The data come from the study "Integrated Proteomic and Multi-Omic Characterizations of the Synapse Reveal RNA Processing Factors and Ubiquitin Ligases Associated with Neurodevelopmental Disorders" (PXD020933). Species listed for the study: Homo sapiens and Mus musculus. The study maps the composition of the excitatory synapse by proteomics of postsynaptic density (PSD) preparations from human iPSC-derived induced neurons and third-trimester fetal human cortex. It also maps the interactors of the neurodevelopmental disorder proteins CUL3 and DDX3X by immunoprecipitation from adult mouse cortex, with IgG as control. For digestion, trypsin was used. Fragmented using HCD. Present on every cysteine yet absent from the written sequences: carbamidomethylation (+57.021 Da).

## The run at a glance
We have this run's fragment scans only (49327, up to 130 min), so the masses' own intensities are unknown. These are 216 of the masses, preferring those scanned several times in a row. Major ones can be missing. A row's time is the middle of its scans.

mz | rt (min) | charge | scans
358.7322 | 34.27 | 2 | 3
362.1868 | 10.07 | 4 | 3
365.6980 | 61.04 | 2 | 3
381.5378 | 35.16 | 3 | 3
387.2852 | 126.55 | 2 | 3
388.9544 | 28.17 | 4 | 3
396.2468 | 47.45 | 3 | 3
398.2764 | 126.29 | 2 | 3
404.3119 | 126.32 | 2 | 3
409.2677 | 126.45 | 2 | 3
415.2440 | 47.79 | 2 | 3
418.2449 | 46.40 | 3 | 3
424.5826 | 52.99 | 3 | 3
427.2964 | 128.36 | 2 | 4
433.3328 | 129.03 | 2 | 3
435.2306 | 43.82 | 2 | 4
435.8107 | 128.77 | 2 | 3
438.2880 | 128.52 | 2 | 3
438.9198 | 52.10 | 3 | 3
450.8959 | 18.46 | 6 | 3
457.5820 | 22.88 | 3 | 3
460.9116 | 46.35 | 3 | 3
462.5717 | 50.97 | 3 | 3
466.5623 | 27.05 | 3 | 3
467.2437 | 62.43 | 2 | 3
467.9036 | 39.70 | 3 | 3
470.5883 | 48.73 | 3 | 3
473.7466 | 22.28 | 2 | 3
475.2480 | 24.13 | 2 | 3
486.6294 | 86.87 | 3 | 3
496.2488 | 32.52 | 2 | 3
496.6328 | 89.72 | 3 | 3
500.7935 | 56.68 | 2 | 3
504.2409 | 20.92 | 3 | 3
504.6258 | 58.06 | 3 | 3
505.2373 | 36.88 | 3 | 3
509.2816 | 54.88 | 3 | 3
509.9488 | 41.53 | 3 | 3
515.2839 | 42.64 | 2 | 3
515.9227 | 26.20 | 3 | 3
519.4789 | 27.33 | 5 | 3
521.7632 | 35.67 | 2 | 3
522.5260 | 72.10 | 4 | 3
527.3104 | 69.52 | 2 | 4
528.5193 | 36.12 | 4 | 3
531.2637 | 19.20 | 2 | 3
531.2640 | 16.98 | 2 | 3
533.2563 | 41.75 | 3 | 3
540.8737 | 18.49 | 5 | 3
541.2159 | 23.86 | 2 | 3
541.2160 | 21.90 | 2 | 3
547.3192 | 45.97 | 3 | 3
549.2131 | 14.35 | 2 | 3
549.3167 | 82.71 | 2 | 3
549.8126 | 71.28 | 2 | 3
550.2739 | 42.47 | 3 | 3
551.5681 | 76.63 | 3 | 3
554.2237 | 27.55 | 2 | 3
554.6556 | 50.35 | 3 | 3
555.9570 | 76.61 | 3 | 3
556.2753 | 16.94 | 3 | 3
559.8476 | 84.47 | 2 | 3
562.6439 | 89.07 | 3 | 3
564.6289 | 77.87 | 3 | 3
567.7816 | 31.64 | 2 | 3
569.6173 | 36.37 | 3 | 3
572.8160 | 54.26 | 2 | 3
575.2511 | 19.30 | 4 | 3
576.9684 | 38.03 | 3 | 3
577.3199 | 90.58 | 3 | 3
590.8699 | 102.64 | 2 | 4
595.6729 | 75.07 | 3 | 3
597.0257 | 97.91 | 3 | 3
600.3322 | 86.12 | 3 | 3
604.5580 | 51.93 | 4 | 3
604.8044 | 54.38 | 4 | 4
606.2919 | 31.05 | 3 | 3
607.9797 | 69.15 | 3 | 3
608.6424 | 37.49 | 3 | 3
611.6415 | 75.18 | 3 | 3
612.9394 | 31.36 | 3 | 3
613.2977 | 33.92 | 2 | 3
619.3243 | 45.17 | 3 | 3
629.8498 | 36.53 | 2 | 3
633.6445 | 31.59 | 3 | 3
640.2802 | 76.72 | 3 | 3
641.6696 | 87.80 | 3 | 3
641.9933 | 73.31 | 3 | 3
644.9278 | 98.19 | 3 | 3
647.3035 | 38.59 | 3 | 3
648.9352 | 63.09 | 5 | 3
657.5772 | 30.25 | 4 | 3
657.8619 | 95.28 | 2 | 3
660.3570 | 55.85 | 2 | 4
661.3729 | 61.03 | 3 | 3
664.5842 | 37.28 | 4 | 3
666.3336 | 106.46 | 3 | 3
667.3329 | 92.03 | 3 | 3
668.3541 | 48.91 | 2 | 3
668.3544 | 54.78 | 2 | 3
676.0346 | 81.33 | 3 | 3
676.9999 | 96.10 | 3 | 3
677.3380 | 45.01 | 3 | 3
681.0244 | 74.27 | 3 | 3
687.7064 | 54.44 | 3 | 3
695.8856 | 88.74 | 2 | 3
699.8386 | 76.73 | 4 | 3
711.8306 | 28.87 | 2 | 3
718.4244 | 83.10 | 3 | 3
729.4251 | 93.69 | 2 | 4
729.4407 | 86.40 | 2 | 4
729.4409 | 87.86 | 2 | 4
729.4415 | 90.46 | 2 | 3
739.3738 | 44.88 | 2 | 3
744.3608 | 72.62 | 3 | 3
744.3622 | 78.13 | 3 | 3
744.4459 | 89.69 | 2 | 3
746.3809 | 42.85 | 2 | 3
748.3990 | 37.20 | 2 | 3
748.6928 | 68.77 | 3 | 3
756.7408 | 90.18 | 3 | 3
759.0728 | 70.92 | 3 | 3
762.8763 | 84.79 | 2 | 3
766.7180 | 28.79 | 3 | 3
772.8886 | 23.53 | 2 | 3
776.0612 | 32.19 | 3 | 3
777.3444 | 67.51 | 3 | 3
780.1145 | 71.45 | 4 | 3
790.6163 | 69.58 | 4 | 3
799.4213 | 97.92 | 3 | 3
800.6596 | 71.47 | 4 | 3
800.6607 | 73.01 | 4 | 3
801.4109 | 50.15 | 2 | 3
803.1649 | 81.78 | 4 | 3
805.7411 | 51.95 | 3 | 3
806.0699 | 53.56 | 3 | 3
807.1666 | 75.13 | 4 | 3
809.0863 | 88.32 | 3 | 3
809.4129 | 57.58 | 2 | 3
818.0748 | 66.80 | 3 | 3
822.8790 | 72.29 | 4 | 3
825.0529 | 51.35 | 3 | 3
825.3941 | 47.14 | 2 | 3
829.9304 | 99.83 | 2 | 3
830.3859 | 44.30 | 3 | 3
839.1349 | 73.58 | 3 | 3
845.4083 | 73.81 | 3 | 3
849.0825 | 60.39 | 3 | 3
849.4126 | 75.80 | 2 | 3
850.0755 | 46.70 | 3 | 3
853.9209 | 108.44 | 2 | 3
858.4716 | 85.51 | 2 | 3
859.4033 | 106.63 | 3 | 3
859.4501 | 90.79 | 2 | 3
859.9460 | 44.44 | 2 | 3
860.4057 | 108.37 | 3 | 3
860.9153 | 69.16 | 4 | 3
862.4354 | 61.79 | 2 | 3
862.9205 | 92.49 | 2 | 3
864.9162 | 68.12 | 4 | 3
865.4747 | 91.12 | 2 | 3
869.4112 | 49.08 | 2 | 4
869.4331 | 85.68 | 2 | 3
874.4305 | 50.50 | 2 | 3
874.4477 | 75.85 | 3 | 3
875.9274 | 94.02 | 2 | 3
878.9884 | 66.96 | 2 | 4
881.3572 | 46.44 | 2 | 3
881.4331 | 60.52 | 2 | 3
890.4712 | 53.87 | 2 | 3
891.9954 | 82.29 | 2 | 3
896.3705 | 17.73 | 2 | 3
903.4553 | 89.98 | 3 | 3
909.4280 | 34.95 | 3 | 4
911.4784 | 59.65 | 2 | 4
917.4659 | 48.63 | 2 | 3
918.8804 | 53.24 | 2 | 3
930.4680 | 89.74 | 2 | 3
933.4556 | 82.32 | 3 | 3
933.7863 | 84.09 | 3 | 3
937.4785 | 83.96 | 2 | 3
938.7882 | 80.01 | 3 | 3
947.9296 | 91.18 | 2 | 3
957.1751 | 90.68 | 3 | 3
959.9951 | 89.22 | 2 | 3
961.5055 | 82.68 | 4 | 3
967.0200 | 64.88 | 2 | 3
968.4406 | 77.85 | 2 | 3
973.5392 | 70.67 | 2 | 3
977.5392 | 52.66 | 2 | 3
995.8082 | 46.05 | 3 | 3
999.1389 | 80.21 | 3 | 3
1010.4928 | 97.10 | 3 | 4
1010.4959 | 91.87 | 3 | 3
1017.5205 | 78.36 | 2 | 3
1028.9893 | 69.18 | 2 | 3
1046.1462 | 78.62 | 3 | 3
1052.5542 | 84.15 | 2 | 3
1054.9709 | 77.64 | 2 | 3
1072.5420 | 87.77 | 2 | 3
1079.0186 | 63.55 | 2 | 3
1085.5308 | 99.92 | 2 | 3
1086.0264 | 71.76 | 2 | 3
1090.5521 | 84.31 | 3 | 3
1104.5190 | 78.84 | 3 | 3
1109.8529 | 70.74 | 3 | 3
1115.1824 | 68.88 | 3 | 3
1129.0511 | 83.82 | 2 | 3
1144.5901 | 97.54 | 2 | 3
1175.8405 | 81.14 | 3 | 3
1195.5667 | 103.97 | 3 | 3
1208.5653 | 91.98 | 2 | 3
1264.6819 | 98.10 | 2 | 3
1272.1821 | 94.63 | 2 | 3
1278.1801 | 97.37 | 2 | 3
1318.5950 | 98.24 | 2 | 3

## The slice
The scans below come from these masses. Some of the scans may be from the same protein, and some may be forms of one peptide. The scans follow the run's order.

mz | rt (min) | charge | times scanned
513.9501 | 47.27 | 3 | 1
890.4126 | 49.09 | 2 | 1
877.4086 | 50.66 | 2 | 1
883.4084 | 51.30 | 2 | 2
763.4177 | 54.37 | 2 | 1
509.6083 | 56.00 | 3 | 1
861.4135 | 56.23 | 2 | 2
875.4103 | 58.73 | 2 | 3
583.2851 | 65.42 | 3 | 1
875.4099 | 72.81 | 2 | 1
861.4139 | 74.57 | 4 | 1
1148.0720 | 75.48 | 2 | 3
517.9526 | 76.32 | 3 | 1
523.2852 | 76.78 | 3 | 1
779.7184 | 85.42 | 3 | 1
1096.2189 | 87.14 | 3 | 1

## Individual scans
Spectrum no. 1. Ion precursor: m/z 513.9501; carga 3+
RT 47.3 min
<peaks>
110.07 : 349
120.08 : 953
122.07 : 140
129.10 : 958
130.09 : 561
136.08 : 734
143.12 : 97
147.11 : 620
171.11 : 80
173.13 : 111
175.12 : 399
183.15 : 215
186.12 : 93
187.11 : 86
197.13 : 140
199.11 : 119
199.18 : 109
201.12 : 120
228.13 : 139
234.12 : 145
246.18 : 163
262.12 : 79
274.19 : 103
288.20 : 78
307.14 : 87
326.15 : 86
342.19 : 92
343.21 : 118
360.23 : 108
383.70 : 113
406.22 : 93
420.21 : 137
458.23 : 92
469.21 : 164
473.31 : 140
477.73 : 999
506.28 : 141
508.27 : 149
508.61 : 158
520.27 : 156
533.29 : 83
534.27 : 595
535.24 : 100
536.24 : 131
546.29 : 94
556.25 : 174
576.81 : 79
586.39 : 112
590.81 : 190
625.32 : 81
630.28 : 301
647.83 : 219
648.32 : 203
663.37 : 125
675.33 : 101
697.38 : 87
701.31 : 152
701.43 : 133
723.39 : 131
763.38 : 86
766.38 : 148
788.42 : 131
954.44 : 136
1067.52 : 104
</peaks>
Peak annotations:
ion	m/z
y1-H2O	129.10
y1-NH3	130.09
Y immonium	136.08
y1	147.11
int LN	228.13
y2	246.18
y3	360.23
b6^2	420.21
b7-NH3^2	469.21
y4	473.31
b7^2	477.73
precursor-NH3^3	508.27
precursor-NH3^3 isotope	508.61
b8^2	534.27
y5	586.39
b9^2	590.81
b10^2	647.83
b11^2	697.38
y6	701.43
b7	954.44
b8	1067.52
Rank 1: YLKE[Methyl]YQDLLNVK
How sure: 55%
Other possibilities: YLK[Methyl]EYQDLLNVK - 25%; YLKEYQD[Methyl]LLNVK - 5%
The fragments leave the site open.
From: Neurofilament light polypeptide (NEFL, P07196)

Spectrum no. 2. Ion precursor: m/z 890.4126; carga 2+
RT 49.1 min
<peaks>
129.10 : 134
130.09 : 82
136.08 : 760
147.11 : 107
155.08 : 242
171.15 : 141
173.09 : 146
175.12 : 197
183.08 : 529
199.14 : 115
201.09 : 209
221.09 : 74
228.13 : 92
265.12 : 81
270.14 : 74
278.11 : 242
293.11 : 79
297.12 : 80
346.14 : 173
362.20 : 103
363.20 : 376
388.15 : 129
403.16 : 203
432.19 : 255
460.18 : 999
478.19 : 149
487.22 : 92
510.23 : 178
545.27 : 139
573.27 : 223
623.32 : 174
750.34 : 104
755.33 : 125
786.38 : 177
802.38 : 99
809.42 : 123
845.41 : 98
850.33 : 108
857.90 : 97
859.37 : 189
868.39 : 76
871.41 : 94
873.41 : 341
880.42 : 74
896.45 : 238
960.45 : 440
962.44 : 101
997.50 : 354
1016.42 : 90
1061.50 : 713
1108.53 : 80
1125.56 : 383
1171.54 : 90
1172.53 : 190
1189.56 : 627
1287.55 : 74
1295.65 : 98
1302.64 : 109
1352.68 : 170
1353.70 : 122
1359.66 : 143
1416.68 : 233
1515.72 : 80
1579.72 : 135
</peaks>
Peak annotations:
ion	m/z
Y immonium	136.08
a2	173.09
y1	175.12
b2-H2O	183.08
b2	201.09
int YG	221.09
int GGL	228.13
int YGG	278.11
b3-H2O	346.14
y3	363.20
b4-H2O	403.16
b5-H2O	460.18
b5	478.19
y4	510.23
b6-H2O	573.27
y5	623.32
y6	786.38
b8-H2O	802.38
y7	873.41
y8-CH4SO	896.45
y8	960.45
y9-CH4SO	997.50
y9	1061.50
y10-CH4SO	1125.56
y10-H2O	1171.54
y10-NH3	1172.53
y10	1189.56
y12-CH4SO	1295.65
y11	1302.64
y13-CH4SO	1352.68
y12	1359.66
y13	1416.68
Rank 1: [Acetyl]-SAYGGLQTSSYLM[Oxidation]STR
How sure: 35%
Other possibilities: something unlisted - 65%
From: Neurofilament light polypeptide (NEFL, P07196), if the peptide is right

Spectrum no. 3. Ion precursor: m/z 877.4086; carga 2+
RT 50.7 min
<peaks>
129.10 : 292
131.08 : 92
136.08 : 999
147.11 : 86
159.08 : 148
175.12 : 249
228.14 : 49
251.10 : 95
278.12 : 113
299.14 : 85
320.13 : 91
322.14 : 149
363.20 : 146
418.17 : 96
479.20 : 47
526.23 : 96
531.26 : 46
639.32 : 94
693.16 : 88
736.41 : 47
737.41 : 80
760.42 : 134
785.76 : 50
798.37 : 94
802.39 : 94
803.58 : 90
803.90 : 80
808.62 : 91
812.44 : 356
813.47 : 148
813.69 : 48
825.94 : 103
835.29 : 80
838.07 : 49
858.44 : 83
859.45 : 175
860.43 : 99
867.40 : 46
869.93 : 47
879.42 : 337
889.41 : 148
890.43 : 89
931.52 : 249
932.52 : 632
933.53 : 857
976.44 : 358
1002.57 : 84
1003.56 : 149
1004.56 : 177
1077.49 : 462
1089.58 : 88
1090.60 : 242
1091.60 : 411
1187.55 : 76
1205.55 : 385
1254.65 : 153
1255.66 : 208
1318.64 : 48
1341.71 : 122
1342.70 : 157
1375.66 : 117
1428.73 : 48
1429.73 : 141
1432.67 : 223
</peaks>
Peak annotations:
ion	m/z
a2	131.08
Y immonium	136.08
b2	159.08
y1	175.12
int GGL	228.14
int YGG	278.12
b3	322.14
y3	363.20
b5-H2O	418.17
y4	526.23
b6-H2O	531.26
y5	639.32
y14^2	798.37
y6	802.39
y7	889.41
y8	976.44
y9	1077.49
y10-H2O	1187.55
y10	1205.55
y11	1318.64
y12	1375.66
y13	1432.67
Rank 1: SAYGGLQTSSYLM[Dioxidation]STR
How sure: 90%
Other possibilities: none found
From: Neurofilament light polypeptide (NEFL, P07196)

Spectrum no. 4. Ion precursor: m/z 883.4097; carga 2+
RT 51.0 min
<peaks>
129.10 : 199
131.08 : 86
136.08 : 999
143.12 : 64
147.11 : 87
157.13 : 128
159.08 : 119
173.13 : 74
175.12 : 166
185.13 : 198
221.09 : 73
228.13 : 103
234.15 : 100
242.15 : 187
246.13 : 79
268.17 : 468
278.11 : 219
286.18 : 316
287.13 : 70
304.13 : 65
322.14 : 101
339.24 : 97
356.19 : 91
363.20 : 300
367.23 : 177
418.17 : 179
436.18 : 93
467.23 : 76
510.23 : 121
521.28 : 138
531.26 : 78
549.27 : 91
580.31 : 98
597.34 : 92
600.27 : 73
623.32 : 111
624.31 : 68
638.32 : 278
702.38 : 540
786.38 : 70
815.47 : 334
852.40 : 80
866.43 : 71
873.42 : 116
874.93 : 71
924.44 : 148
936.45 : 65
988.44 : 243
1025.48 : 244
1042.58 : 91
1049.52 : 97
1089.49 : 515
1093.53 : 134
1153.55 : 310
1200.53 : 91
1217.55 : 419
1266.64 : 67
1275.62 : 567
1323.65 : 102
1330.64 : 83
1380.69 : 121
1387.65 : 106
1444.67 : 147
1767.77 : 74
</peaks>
Against scan 3, this peptide measures about 12.00 Da heavier. Recurring here: scan 3's b2, b3, y1 and y3. Moved by the same mass: that scan's y8 to 988.44, y9 to 1089.49, y10 to 1217.55, y11 to 1330.64, y12 to 1387.65.
Peak annotations:
ion	m/z
a2	131.08
Y immonium	136.08
b2	159.08
y1	175.12
int GGL	228.13
int YGG	278.11
b3-H2O	304.13
b3	322.14
int GGLQ	356.19
y3	363.20
b5-H2O	418.17
b5	436.18
y4	510.23
a6	521.28
b6-H2O	531.26
b6	549.27
y10-H2O^2	600.27
y5	623.32
y6	786.38
y7	873.42
y8-CH4SO	924.44
y8	988.44
y9	1089.49
y10-CH4SO	1153.55
y10-NH3	1200.53
y10	1217.55
y11-CH4SO	1266.64
y12-CH4SO	1323.65
y11	1330.64
y13-CH4SO	1380.69
y12	1387.65
y13	1444.67
Rank 1: SAYGGLQTS[Formyl]SYLM[Oxidation]STR
How sure: 85%
Other possibilities: something unlisted - 15%
From: Neurofilament light polypeptide (NEFL, P07196)

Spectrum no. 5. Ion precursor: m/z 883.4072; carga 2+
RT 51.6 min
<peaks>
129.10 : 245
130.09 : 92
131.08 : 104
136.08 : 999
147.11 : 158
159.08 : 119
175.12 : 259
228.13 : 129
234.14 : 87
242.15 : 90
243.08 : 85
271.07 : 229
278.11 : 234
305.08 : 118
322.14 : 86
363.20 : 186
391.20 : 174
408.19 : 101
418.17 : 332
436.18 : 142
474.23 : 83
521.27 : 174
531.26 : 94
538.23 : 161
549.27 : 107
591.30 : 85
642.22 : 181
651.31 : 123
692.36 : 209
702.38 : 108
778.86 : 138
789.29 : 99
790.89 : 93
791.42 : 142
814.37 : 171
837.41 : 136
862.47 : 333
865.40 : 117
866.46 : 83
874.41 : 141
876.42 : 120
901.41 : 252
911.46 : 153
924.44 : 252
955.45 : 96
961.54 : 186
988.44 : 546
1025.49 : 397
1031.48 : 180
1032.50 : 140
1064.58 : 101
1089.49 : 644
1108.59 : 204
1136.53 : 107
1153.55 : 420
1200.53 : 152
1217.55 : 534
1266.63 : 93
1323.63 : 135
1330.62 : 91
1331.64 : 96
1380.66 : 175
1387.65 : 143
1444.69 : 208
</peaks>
Same precursor as scan 4. A modification may sit on another residue here, which would move the fragments between the two sites. Recurring here: scan 4's b5, b6, y1, y8, y9, y10, y11 and y12.
Peak annotations:
ion	m/z
a2	131.08
Y immonium	136.08
b2	159.08
y1	175.12
int GGL	228.13
int LQ	242.15
int YGG	278.11
b3	322.14
a5	408.19
b5-H2O	418.17
b5	436.18
y4-CH4SO	474.23
a6	521.27
b6-H2O	531.26
y4	538.23
b6	549.27
y5	651.31
y6	814.37
a9	837.41
b9	865.40
y7	901.41
y8-CH4SO	924.44
y8	988.44
y9-CH4SO	1025.49
y9	1089.49
y10-CH4SO	1153.55
y10-NH3	1200.53
y10	1217.55
y11-CH4SO	1266.63
y11	1330.62
y12	1387.65
Rank 1: SAYGGLQTSSYLM[Oxidation]S[Formyl]TR
How sure: 70%
Other possibilities: SAYGGLQTSSYLM[Oxidation]ST[Formyl]R - 20%
The fragments leave the site open.
From: Neurofilament light polypeptide (NEFL, P07196)

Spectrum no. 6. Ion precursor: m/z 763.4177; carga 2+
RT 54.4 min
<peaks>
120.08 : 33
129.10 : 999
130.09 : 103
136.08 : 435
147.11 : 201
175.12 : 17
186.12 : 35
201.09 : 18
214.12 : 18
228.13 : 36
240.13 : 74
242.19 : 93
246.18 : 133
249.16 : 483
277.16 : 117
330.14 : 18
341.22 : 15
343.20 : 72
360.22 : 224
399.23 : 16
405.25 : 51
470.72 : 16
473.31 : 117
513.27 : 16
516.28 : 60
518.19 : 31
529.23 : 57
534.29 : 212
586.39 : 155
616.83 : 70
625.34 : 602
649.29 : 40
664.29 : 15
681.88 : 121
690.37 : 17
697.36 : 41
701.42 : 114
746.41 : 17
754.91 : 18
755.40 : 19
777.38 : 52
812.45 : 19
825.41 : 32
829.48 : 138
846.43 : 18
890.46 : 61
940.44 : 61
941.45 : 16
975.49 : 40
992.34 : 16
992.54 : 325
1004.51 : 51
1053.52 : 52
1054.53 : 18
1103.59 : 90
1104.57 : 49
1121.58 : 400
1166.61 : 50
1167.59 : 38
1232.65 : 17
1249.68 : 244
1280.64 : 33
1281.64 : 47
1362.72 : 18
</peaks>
Peak annotations:
ion	m/z
y1-H2O	129.10
y1-NH3	130.09
Y immonium	136.08
y1	147.11
int NV-CO	186.12
int NV	214.12
int LN	228.13
int LK	242.19
y2	246.18
a2	249.16
b2	277.16
int LLN	341.22
y3-NH3	343.20
y3	360.22
b3	405.25
b7^2	470.72
y4	473.31
b4-H2O	516.28
b4	534.29
y5	586.39
y10-NH3^2	616.83
y10^2	625.34
y11^2	681.88
b11^2	690.37
b5	697.36
y6	701.42
precursor-NH3^2	754.91
precursor-NH3^2 isotope	755.40
y7-NH3	812.45
b6	825.41
y7	829.48
b7	940.44
y8	992.54
b8	1053.52
y9-NH3	1104.57
y9	1121.58
b9	1166.61
y10-NH3	1232.65
y10	1249.68
b10	1280.64
b10 isotope	1281.64
Rank 1: YLKEYQDLLNVK
How sure: 99%
Other possibilities: none found
From: Neurofilament light polypeptide (NEFL, P07196)

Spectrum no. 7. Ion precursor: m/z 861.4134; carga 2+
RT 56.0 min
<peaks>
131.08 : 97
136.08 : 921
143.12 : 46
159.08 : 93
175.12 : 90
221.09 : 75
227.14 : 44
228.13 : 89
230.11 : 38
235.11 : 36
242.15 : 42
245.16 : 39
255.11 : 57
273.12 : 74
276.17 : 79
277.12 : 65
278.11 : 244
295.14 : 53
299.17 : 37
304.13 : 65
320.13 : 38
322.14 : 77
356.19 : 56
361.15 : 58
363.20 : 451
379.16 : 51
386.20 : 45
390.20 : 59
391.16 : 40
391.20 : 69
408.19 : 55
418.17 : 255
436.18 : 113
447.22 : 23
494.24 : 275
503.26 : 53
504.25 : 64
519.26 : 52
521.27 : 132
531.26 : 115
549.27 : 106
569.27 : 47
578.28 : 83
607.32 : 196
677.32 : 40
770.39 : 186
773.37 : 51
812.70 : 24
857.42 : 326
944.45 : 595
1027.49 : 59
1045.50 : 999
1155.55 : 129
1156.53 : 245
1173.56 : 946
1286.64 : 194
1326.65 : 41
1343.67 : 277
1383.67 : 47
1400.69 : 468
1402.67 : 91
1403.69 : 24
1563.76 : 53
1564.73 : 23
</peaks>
Relative to scan 3, this peptide measures about 31.99 Da lighter. The peaks in common include that scan's b2, b3, y1 and y3. Shifted by that mass: that scan's y4 to 494.24, y5 to 607.32, y6 to 770.39, y7 to 857.42, y8 to 944.45.
Peak annotations:
ion	m/z
a2	131.08
Y immonium	136.08
b2	159.08
y1	175.12
int YG	221.09
int GGL	228.13
int QT	230.11
int AY	235.11
int LQ	242.15
y2	276.17
int YGG	278.11
int GLQ	299.17
b3-H2O	304.13
int MST	320.13
b3	322.14
int GGLQ	356.19
b4-H2O	361.15
y3	363.20
b4	379.16
a5	408.19
b5-H2O	418.17
b5	436.18
y4	494.24
a6	521.27
b6-H2O	531.26
b6	549.27
y10-H2O^2	578.28
y5	607.32
b7	677.32
y6	770.39
y14-H2O^2	773.37
y7	857.42
y8	944.45
y9-H2O	1027.49
y9	1045.50
y10-H2O	1155.55
y10-NH3	1156.53
y10	1173.56
y11	1286.64
y12	1343.67
y13-NH3	1383.67
y13	1400.69
y14	1563.76
Rank 1: SAYGGLQTSSYLMSTR
How sure: 99%
Other possibilities: none found
From: Neurofilament light polypeptide (NEFL, P07196)

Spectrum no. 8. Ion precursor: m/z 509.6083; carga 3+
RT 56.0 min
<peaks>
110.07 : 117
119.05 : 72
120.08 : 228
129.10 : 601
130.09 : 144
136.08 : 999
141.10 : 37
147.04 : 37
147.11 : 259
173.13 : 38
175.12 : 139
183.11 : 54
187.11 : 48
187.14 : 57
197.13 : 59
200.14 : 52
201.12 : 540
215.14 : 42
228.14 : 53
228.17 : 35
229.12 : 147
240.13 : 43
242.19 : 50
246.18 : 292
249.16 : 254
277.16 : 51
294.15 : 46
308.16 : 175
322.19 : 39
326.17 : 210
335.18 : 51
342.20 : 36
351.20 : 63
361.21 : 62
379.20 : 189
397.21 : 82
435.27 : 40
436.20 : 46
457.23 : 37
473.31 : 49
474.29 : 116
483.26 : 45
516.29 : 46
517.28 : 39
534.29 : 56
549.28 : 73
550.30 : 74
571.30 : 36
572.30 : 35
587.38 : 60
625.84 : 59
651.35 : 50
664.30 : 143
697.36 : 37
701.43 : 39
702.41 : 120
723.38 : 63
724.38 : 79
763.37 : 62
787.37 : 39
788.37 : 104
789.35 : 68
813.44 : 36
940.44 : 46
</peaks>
Relative to scan 6, this peptide measures about 0.98 Da heavier. Shared peaks include scan 6's b2, b4, b5, b7, y1 and y2. Moved by the same mass, divided by the ion's charge: scan 6's y3 to 361.21, y4 to 474.29, y5 to 587.38, y6 to 702.41, y10^2 to 625.84.
Peak annotations:
ion	m/z
y1-H2O	129.10
y1-NH3	130.09
Y immonium	136.08
y1	147.11
y2-H2O	228.17
y2	246.18
a2	249.16
b2	277.16
int DLL	342.20
y3	361.21
int DLLN[Deamidated]	457.23
y4	474.29
b4-H2O	516.29
b4	534.29
y5	587.38
y10^2	625.84
b5	697.36
y6	702.41
y7-NH3	813.44
b7	940.44
Rank 1: YLKEYQDLLN[Deamidated]VK
How sure: 99%
Other possibilities: none found
From: Neurofilament light polypeptide (NEFL, P07196)

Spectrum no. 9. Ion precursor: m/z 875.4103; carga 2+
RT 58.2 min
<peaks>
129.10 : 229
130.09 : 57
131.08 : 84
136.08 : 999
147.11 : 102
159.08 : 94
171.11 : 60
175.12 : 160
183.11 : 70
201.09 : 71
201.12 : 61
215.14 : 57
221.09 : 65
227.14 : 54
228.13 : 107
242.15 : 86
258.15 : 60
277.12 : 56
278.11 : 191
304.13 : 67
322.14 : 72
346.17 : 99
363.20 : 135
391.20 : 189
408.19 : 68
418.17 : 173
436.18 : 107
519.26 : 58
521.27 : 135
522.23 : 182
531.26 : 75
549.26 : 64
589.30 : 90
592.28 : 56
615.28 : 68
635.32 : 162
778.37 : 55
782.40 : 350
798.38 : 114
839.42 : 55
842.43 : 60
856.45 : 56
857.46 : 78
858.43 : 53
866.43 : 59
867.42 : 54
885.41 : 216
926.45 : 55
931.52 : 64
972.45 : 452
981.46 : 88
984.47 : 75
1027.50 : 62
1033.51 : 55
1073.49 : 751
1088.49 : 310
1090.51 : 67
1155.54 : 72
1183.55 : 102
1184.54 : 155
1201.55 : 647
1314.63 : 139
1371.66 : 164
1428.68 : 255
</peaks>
Relative to scan 4, the neutral mass is about 16.00 Da lighter. Shared peaks include that scan's b2, b3, b5, b6 and y1. Moved by the same mass: scan 4's y8 to 972.45, y9 to 1073.49, y10 to 1201.55, y11 to 1314.63, y12 to 1371.66.
Peak annotations:
ion	m/z
a2	131.08
Y immonium	136.08
b2	159.08
int GL	171.11
y1	175.12
int YG	221.09
int GGL	228.13
int LQ	242.15
int YGG	278.11
b3-H2O	304.13
b3	322.14
y3	391.20
a5	408.19
b5-H2O	418.17
b5	436.18
a6	521.27
b6-H2O	531.26
b6	549.26
y10-H2O^2	592.28
y5	635.32
b8	778.37
y6	798.38
y7	885.41
y8	972.45
y9	1073.49
y10-H2O	1183.55
y10-NH3	1184.54
y10	1201.55
y11	1314.63
y12	1371.66
y13	1428.68
Rank 1: SAYGGLQTSSYLMS[Formyl]TR
How sure: 65%
Other possibilities: SAYGGLQTSSYLMST[Formyl]R - 20%
The fragments leave the site open.
From: Neurofilament light polypeptide (NEFL, P07196)

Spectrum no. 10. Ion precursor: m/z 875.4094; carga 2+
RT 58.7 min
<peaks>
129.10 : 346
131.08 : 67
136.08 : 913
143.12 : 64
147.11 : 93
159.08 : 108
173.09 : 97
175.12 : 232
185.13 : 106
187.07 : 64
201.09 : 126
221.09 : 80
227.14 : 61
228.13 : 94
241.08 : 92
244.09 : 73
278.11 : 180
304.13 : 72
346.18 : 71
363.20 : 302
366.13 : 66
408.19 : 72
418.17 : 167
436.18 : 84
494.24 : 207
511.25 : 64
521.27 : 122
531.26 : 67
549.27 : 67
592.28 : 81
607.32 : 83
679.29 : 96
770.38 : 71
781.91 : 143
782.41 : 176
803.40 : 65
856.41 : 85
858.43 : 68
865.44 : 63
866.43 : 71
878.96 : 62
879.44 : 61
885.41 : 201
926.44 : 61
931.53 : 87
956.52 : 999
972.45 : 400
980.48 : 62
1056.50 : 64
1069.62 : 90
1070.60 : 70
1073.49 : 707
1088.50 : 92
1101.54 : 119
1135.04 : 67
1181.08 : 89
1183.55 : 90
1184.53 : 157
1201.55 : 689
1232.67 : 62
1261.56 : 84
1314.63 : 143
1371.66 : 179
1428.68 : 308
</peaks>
Against scan 4, this peptide measures about 16.00 Da lighter. The peaks in common include scan 4's b2, b5, b6, y1 and y3. Moved by the same mass: that scan's y4 to 494.24, y5 to 607.32, y6 to 770.38, y8 to 972.45, y9 to 1073.49.
Peak annotations:
ion	m/z
a2	131.08
Y immonium	136.08
b2	159.08
y1	175.12
int YG	221.09
int GGL	228.13
int YGG	278.11
b3-H2O	304.13
y3-NH3	346.18
y3	363.20
int SS[Formyl]Y	366.13
a5	408.19
b5-H2O	418.17
b5	436.18
y4	494.24
a6	521.27
b6-H2O	531.26
b6	549.27
y10-H2O^2	592.28
y5	607.32
y6	770.38
y7	885.41
y8	972.45
y9	1073.49
y10-H2O	1183.55
y10-NH3	1184.53
y10	1201.55
y11	1314.63
y12	1371.66
y13	1428.68
Rank 1: SAYGGLQTSS[Formyl]YLMSTR
How sure: 90%
Other possibilities: none found
From: Neurofilament light polypeptide (NEFL, P07196)

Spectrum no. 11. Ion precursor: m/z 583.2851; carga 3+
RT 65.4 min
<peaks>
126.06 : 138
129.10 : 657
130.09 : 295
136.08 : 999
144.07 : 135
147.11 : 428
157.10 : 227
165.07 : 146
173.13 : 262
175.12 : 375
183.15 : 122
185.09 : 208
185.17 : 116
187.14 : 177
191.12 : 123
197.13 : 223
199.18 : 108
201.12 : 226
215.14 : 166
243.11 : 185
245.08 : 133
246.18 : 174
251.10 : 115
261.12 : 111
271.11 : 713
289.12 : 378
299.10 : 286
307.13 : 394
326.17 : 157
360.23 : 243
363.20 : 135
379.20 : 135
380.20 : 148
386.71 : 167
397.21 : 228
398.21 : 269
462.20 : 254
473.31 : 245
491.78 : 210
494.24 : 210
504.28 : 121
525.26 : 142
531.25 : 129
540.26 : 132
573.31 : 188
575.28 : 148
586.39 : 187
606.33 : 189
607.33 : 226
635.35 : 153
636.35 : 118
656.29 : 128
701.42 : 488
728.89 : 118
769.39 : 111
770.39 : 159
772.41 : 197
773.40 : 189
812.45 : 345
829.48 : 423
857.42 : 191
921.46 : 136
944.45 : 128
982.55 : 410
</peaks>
Against scan 7, the neutral mass is about 26.02 Da heavier. Recurring here: scan 7's y1, y3, y4, y5, y6, y7 and y8. Moved by the same mass: that scan's b2 to 185.09, b5 to 462.20, b6 to 575.28.
Peak annotations:
ion	m/z
Y immonium	136.08
a2	157.10
y1	175.12
b2	185.09
y3	363.20
b5	462.20
y4	494.24
b6	575.28
y5	607.33
y6	770.39
y7	857.42
y8	944.45
Rank 1: [Delta:H(2)C(2)]-SAYGGLQTSSYLMSTR
How sure: 85%
Other possibilities: something unlisted - 15%
From: Neurofilament light polypeptide (NEFL, P07196)

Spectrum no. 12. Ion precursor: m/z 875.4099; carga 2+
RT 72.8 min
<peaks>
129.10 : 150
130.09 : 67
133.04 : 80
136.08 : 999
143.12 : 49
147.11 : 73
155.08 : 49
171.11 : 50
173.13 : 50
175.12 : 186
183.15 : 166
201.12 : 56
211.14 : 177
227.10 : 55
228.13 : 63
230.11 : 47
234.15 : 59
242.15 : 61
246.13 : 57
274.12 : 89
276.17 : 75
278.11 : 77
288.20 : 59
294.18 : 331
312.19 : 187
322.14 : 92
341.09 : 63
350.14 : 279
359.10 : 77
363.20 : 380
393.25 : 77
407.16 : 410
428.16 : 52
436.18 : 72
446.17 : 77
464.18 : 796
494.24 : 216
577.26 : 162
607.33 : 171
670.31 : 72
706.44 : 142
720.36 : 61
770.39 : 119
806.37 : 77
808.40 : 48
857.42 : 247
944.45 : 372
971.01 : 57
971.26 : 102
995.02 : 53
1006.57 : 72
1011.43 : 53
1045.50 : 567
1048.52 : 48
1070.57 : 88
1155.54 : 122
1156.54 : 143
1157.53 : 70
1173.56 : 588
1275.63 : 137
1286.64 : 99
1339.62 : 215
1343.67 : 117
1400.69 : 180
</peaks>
Same precursor as scan 10, but 14 min later. A modification may sit on another residue here, which would move the fragments between the two sites. The peaks in common include that scan's y1, y3, y4, y5 and y6.
Peak annotations:
ion	m/z
Y immonium	136.08
int GL-CO	143.12
int GL	171.11
y1	175.12
int GGL	228.13
int QT	230.11
int LQ	242.15
y2	276.17
int YGG	278.11
a3	322.14
b3	350.14
y3	363.20
b4	407.16
a5	436.18
b5-H2O	446.17
b5	464.18
y4	494.24
b6	577.26
y5	607.33
y6	770.39
b8	806.37
y7	857.42
y8	944.45
y9	1045.50
y10-H2O	1155.54
y10-NH3	1156.54
y10	1173.56
y11	1286.64
y12	1343.67
y13	1400.69
Rank 1: [Formyl]-SAYGGLQTSSYLMSTR
How sure: 85%
Other possibilities: something unlisted - 15%
From: Neurofilament light polypeptide (NEFL, P07196)

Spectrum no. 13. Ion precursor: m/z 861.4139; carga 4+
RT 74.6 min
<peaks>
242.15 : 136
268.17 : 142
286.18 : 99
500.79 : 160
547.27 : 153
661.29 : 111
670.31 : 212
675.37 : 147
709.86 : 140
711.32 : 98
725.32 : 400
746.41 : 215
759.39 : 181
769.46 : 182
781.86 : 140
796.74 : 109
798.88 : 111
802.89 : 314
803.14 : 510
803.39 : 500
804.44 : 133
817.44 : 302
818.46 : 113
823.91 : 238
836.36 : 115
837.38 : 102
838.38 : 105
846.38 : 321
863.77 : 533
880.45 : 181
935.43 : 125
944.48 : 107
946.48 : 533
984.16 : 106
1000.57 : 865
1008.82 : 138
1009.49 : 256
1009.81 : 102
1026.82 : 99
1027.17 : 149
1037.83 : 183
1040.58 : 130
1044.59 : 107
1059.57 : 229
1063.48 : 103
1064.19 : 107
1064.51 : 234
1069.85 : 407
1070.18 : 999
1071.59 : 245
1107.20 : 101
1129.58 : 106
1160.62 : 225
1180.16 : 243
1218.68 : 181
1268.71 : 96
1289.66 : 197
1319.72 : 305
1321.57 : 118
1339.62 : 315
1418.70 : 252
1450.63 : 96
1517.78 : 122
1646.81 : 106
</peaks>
Peak annotations:
ion	m/z
y5	547.27
y6	675.37
y13^2	709.86
y7	746.41
y14^2	759.39
y28^4	802.89
y28^4 isotope	803.14
y28^4 2nd isotope	803.39
y8	817.44
y15^2	823.91
y16^2	880.45
y17^2	944.48
y9	946.48
y26^3	1008.82
y27^3	1037.83
y10	1059.57
y28^3	1070.18
y11	1160.62
y12	1289.66
y13	1418.70
y14	1517.78
y15	1646.81
Rank 1: SFPSYYTSHVQEEQIEVEETIEAAKAEEAK
How sure: 99%
Other possibilities: none found
From: Neurofilament light polypeptide (NEFL, P07196)

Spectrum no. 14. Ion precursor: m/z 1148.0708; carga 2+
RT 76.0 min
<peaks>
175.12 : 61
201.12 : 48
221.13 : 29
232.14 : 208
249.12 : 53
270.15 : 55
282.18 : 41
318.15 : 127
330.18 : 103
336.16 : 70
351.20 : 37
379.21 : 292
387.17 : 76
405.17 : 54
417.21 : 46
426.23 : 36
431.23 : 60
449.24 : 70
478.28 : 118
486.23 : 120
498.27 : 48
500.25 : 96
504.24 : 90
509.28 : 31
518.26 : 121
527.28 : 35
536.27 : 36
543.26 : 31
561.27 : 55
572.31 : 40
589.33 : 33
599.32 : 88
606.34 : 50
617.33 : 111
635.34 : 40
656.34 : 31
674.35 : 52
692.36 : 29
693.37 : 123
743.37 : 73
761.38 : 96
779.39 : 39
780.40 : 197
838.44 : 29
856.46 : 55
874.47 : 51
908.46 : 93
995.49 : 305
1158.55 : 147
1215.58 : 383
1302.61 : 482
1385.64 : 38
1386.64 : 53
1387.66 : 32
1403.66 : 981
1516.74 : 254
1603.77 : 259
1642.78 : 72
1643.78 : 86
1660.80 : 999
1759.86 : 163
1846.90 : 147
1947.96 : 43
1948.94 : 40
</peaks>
Peak annotations:
ion	m/z
y1	175.12
b2	201.12
y2	232.14
int FT	249.12
int SFT-H2O	318.15
b3-H2O	330.18
int SFT	336.16
y3	379.21
b4-H2O	431.23
b4	449.24
y4	478.28
b5-H2O	518.26
b5	536.27
y5	606.34
b6-H2O	617.33
b6	635.34
b7-H2O	674.35
b7	692.36
y6	693.37
b8-H2O	761.38
b8	779.39
y7	780.40
b9-H2O	874.47
y8	908.46
y9	995.49
y10	1158.55
y11	1215.58
y12	1302.61
y13-H2O	1385.64
y13-NH3	1386.64
y13	1403.66
y14	1516.74
y15	1603.77
y16-H2O	1642.78
y16-NH3	1643.78
y16	1660.80
y17	1759.86
y18	1846.90
Rank 1: LSFTSVGSITSGYSQSSQVFGR
How sure: 99%
Other possibilities: none found
From: Neurofilament light polypeptide (NEFL, P07196)

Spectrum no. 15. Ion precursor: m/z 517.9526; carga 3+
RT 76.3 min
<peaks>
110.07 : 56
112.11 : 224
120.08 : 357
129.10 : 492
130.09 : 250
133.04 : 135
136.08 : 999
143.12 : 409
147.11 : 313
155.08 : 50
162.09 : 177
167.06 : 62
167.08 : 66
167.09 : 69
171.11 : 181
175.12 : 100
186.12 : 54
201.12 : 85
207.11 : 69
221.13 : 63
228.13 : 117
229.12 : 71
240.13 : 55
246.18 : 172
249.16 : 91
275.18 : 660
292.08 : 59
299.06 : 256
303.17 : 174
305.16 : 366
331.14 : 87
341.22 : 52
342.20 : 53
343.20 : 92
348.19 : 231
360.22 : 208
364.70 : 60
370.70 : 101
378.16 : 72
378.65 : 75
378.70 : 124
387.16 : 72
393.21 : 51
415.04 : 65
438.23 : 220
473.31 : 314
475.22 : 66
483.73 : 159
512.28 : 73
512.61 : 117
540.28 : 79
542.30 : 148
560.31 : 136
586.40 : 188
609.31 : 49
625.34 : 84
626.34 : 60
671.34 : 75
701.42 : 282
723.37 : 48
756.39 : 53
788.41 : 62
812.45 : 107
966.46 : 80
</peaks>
Against scan 6, this peptide measures about 26.02 Da heavier. Recurring here: that scan's y1, y2, y3, y4, y5, y6 and y10^2. Shifted by that mass, divided by the ion's charge: scan 6's b2 to 303.17, b4 to 560.31, b5 to 723.37, b7 to 966.46, b7^2 to 483.73.
Peak annotations:
ion	m/z
y1-H2O	129.10
y1-NH3	130.09
Y immonium	136.08
y1	147.11
a1	162.09
int DL-CO	201.12
int LN	228.13
int DL	229.12
y2	246.18
a2	275.18
b2	303.17
int LLN	341.22
int DLL	342.20
y3-NH3	343.20
y3	360.22
y4	473.31
b7-NH3^2	475.22
b7^2	483.73
precursor-NH3^3	512.28
precursor-NH3^3 isotope	512.61
b8^2	540.28
b4-H2O	542.30
b4	560.31
y5	586.40
y10^2	625.34
y6	701.42
b5	723.37
y7-NH3	812.45
b7	966.46
Rank 1: [Delta:H(2)C(2)]-YLKEYQDLLNVK
How sure: 85%
Other possibilities: something unlisted - 15%
From: Neurofilament light polypeptide (NEFL, P07196)

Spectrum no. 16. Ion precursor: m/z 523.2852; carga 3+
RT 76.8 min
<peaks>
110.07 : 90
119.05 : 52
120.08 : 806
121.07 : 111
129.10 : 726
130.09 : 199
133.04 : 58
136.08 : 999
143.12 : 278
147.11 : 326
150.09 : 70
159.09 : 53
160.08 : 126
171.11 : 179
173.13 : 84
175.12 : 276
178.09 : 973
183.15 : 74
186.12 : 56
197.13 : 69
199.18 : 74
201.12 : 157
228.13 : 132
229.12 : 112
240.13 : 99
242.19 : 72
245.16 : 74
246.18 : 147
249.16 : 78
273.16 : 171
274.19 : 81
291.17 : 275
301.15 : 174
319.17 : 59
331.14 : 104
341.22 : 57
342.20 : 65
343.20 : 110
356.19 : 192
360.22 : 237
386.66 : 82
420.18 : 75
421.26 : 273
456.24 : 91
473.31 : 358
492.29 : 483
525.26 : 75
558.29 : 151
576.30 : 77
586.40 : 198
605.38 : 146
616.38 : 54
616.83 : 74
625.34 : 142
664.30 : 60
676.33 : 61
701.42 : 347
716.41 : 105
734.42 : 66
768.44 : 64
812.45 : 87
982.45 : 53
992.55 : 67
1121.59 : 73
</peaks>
Relative to scan 6, this peptide measures about 42.01 Da heavier. Shared peaks include scan 6's y2, y3, y4, y5, y6, y8, y9 and y10^2. Moved by the same mass: that scan's b2 to 319.17, b4 to 576.30, b7 to 982.45.
Peak annotations:
ion	m/z
y1-H2O	129.10
y1-NH3	130.09
Y immonium	136.08
y1	147.11
a1	178.09
int DL-CO	201.12
int LN	228.13
int DL	229.12
int LK	242.19
y2	246.18
a2	291.17
b2-H2O	301.15
b2	319.17
int LLN	341.22
y6-H2O^2	342.20
y3-NH3	343.20
y3	360.22
y4	473.31
b4-H2O	558.29
b4	576.30
y5	586.40
y10-NH3^2	616.83
y10^2	625.34
y6	701.42
y7-NH3	812.45
b7	982.45
y8	992.55
y9	1121.59
Rank 1: [Acetyl]-YLKEYQDLLNVK
How sure: 85%
Other possibilities: something unlisted - 15%
From: Neurofilament light polypeptide (NEFL, P07196)

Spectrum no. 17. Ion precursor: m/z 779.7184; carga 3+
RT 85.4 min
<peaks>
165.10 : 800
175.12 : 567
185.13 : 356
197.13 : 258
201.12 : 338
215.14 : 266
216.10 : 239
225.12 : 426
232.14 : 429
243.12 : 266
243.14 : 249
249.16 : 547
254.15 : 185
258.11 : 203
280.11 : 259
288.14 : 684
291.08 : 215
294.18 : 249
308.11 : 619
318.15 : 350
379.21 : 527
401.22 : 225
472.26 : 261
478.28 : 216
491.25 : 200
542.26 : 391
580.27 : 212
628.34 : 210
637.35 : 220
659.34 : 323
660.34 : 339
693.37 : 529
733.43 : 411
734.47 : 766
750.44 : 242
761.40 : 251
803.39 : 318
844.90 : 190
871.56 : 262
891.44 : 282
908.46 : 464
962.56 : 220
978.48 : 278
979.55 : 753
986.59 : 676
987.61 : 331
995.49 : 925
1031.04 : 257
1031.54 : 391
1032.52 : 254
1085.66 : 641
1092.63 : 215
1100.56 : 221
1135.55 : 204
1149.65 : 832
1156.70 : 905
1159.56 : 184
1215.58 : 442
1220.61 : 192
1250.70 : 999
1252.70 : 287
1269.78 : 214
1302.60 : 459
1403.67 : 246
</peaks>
Relative to scan 14, the neutral mass is about 42.01 Da heavier. Recurring here: that scan's y3, y4, y6, y8, y9, y11, y12 and y13. Moved by the same mass: scan 14's b2 to 243.14, b4 to 491.25.
Peak annotations:
ion	m/z
y1	175.12
a2	215.14
b2-H2O	225.12
y2	232.14
b2	243.14
y3	379.21
y4	478.28
b4	491.25
b6-H2O	659.34
y6	693.37
b8-H2O	803.39
y8-NH3	891.44
y8	908.46
y9-NH3	978.48
y9	995.49
y11	1215.58
y12	1302.60
y13	1403.67
Rank 1: [Acetyl]-LSFTSVGSITSGYSQSSQVFGR
How sure: 85%
Other possibilities: something unlisted - 15%
From: Neurofilament light polypeptide (NEFL, P07196)

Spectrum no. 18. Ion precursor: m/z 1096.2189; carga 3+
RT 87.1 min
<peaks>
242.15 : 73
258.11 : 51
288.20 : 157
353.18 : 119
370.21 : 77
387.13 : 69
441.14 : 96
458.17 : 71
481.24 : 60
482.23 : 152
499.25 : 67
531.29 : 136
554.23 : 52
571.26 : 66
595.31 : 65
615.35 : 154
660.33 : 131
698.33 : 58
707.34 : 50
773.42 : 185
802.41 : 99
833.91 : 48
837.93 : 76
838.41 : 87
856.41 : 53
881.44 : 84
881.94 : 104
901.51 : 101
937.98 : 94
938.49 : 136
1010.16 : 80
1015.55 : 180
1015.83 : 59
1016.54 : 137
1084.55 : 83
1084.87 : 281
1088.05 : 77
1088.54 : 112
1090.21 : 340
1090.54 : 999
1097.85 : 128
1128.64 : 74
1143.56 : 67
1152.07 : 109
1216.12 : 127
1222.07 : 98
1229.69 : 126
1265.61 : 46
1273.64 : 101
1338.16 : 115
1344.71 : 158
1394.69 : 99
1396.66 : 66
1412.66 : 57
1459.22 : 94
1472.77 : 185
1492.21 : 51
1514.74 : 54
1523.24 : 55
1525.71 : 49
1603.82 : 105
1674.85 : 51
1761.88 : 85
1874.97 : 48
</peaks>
Peak annotations:
ion	m/z
b2	242.15
int QE	258.11
y2	288.20
b3-NH3	353.18
b3	370.21
b4-H2O	481.24
b4-NH3	482.23
b4	499.25
y4	531.29
b5-NH3	595.31
y10^2	615.35
y5	660.33
b12-NH3^2	698.33
y6	773.42
y13^2	802.41
b15-NH3^2	833.91
y14^2	837.93
b7	856.41
y15^2	881.44
y15^2 isotope	881.94
y7	901.51
y16^2	937.98
y16^2 isotope	938.49
y8	1015.55
y26^3	1015.83
y19^2	1088.05
precursor-H2O^3	1090.21
precursor-NH3^3	1090.54
y9	1128.64
y20-NH3^2	1143.56
y20^2	1152.07
y21^2	1216.12
y10	1229.69
y22^2	1273.64
y23^2	1338.16
y11	1344.71
y24^2	1394.69
b12	1412.66
y25^2	1459.22
y12	1472.77
y26-NH3^2	1514.74
y26^2	1523.24
y13	1603.82
y14	1674.85
y15	1761.88
y16	1874.97
Rank 1: QLQELEDKQNADISAMQDTINKLENELR
How sure: 99%
Other possibilities: none found
From: Neurofilament light polypeptide (NEFL, P07196)

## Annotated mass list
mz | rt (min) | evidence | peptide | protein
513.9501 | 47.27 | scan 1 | YLKE[Methyl]YQDLLNVK (site uncertain) | NEFL
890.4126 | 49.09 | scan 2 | [Acetyl]-SAYGGLQTSSYLM[Oxidation]STR (only a guess) | NEFL, if the peptide is right
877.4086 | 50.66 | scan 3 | SAYGGLQTSSYLM[Dioxidation]STR | NEFL
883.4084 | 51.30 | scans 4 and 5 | SAYGGLQTS[Formyl]SYLM[Oxidation]STR | NEFL
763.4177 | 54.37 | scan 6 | YLKEYQDLLNVK | NEFL
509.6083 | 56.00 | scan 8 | YLKEYQDLLN[Deamidated]VK | NEFL
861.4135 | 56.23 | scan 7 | SAYGGLQTSSYLMSTR | NEFL
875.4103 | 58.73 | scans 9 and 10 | SAYGGLQTSS[Formyl]YLMSTR | NEFL
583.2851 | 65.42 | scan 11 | [Delta:H(2)C(2)]-SAYGGLQTSSYLMSTR | NEFL
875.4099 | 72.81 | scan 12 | [Formyl]-SAYGGLQTSSYLMSTR | NEFL
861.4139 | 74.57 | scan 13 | SFPSYYTSHVQEEQIEVEETIEAAKAEEAK | NEFL
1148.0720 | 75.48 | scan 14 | LSFTSVGSITSGYSQSSQVFGR | NEFL
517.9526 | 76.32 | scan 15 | [Delta:H(2)C(2)]-YLKEYQDLLNVK | NEFL
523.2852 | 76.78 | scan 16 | [Acetyl]-YLKEYQDLLNVK | NEFL
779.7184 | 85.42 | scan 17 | [Acetyl]-LSFTSVGSITSGYSQSSQVFGR | NEFL
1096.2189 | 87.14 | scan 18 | QLQELEDKQNADISAMQDTINKLENELR | NEFL

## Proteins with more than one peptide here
- Scans 1, 3, 4, 5, 6, 7, 8, 9, 10, 11, 12, 13, 14, 15, 16, 17 and 18: 5 peptides of Neurofilament light polypeptide (NEFL, P07196). These scans cover residues 332-359, 368-379 and 400-467 of its 543 residues. Scan 2 may belong here too.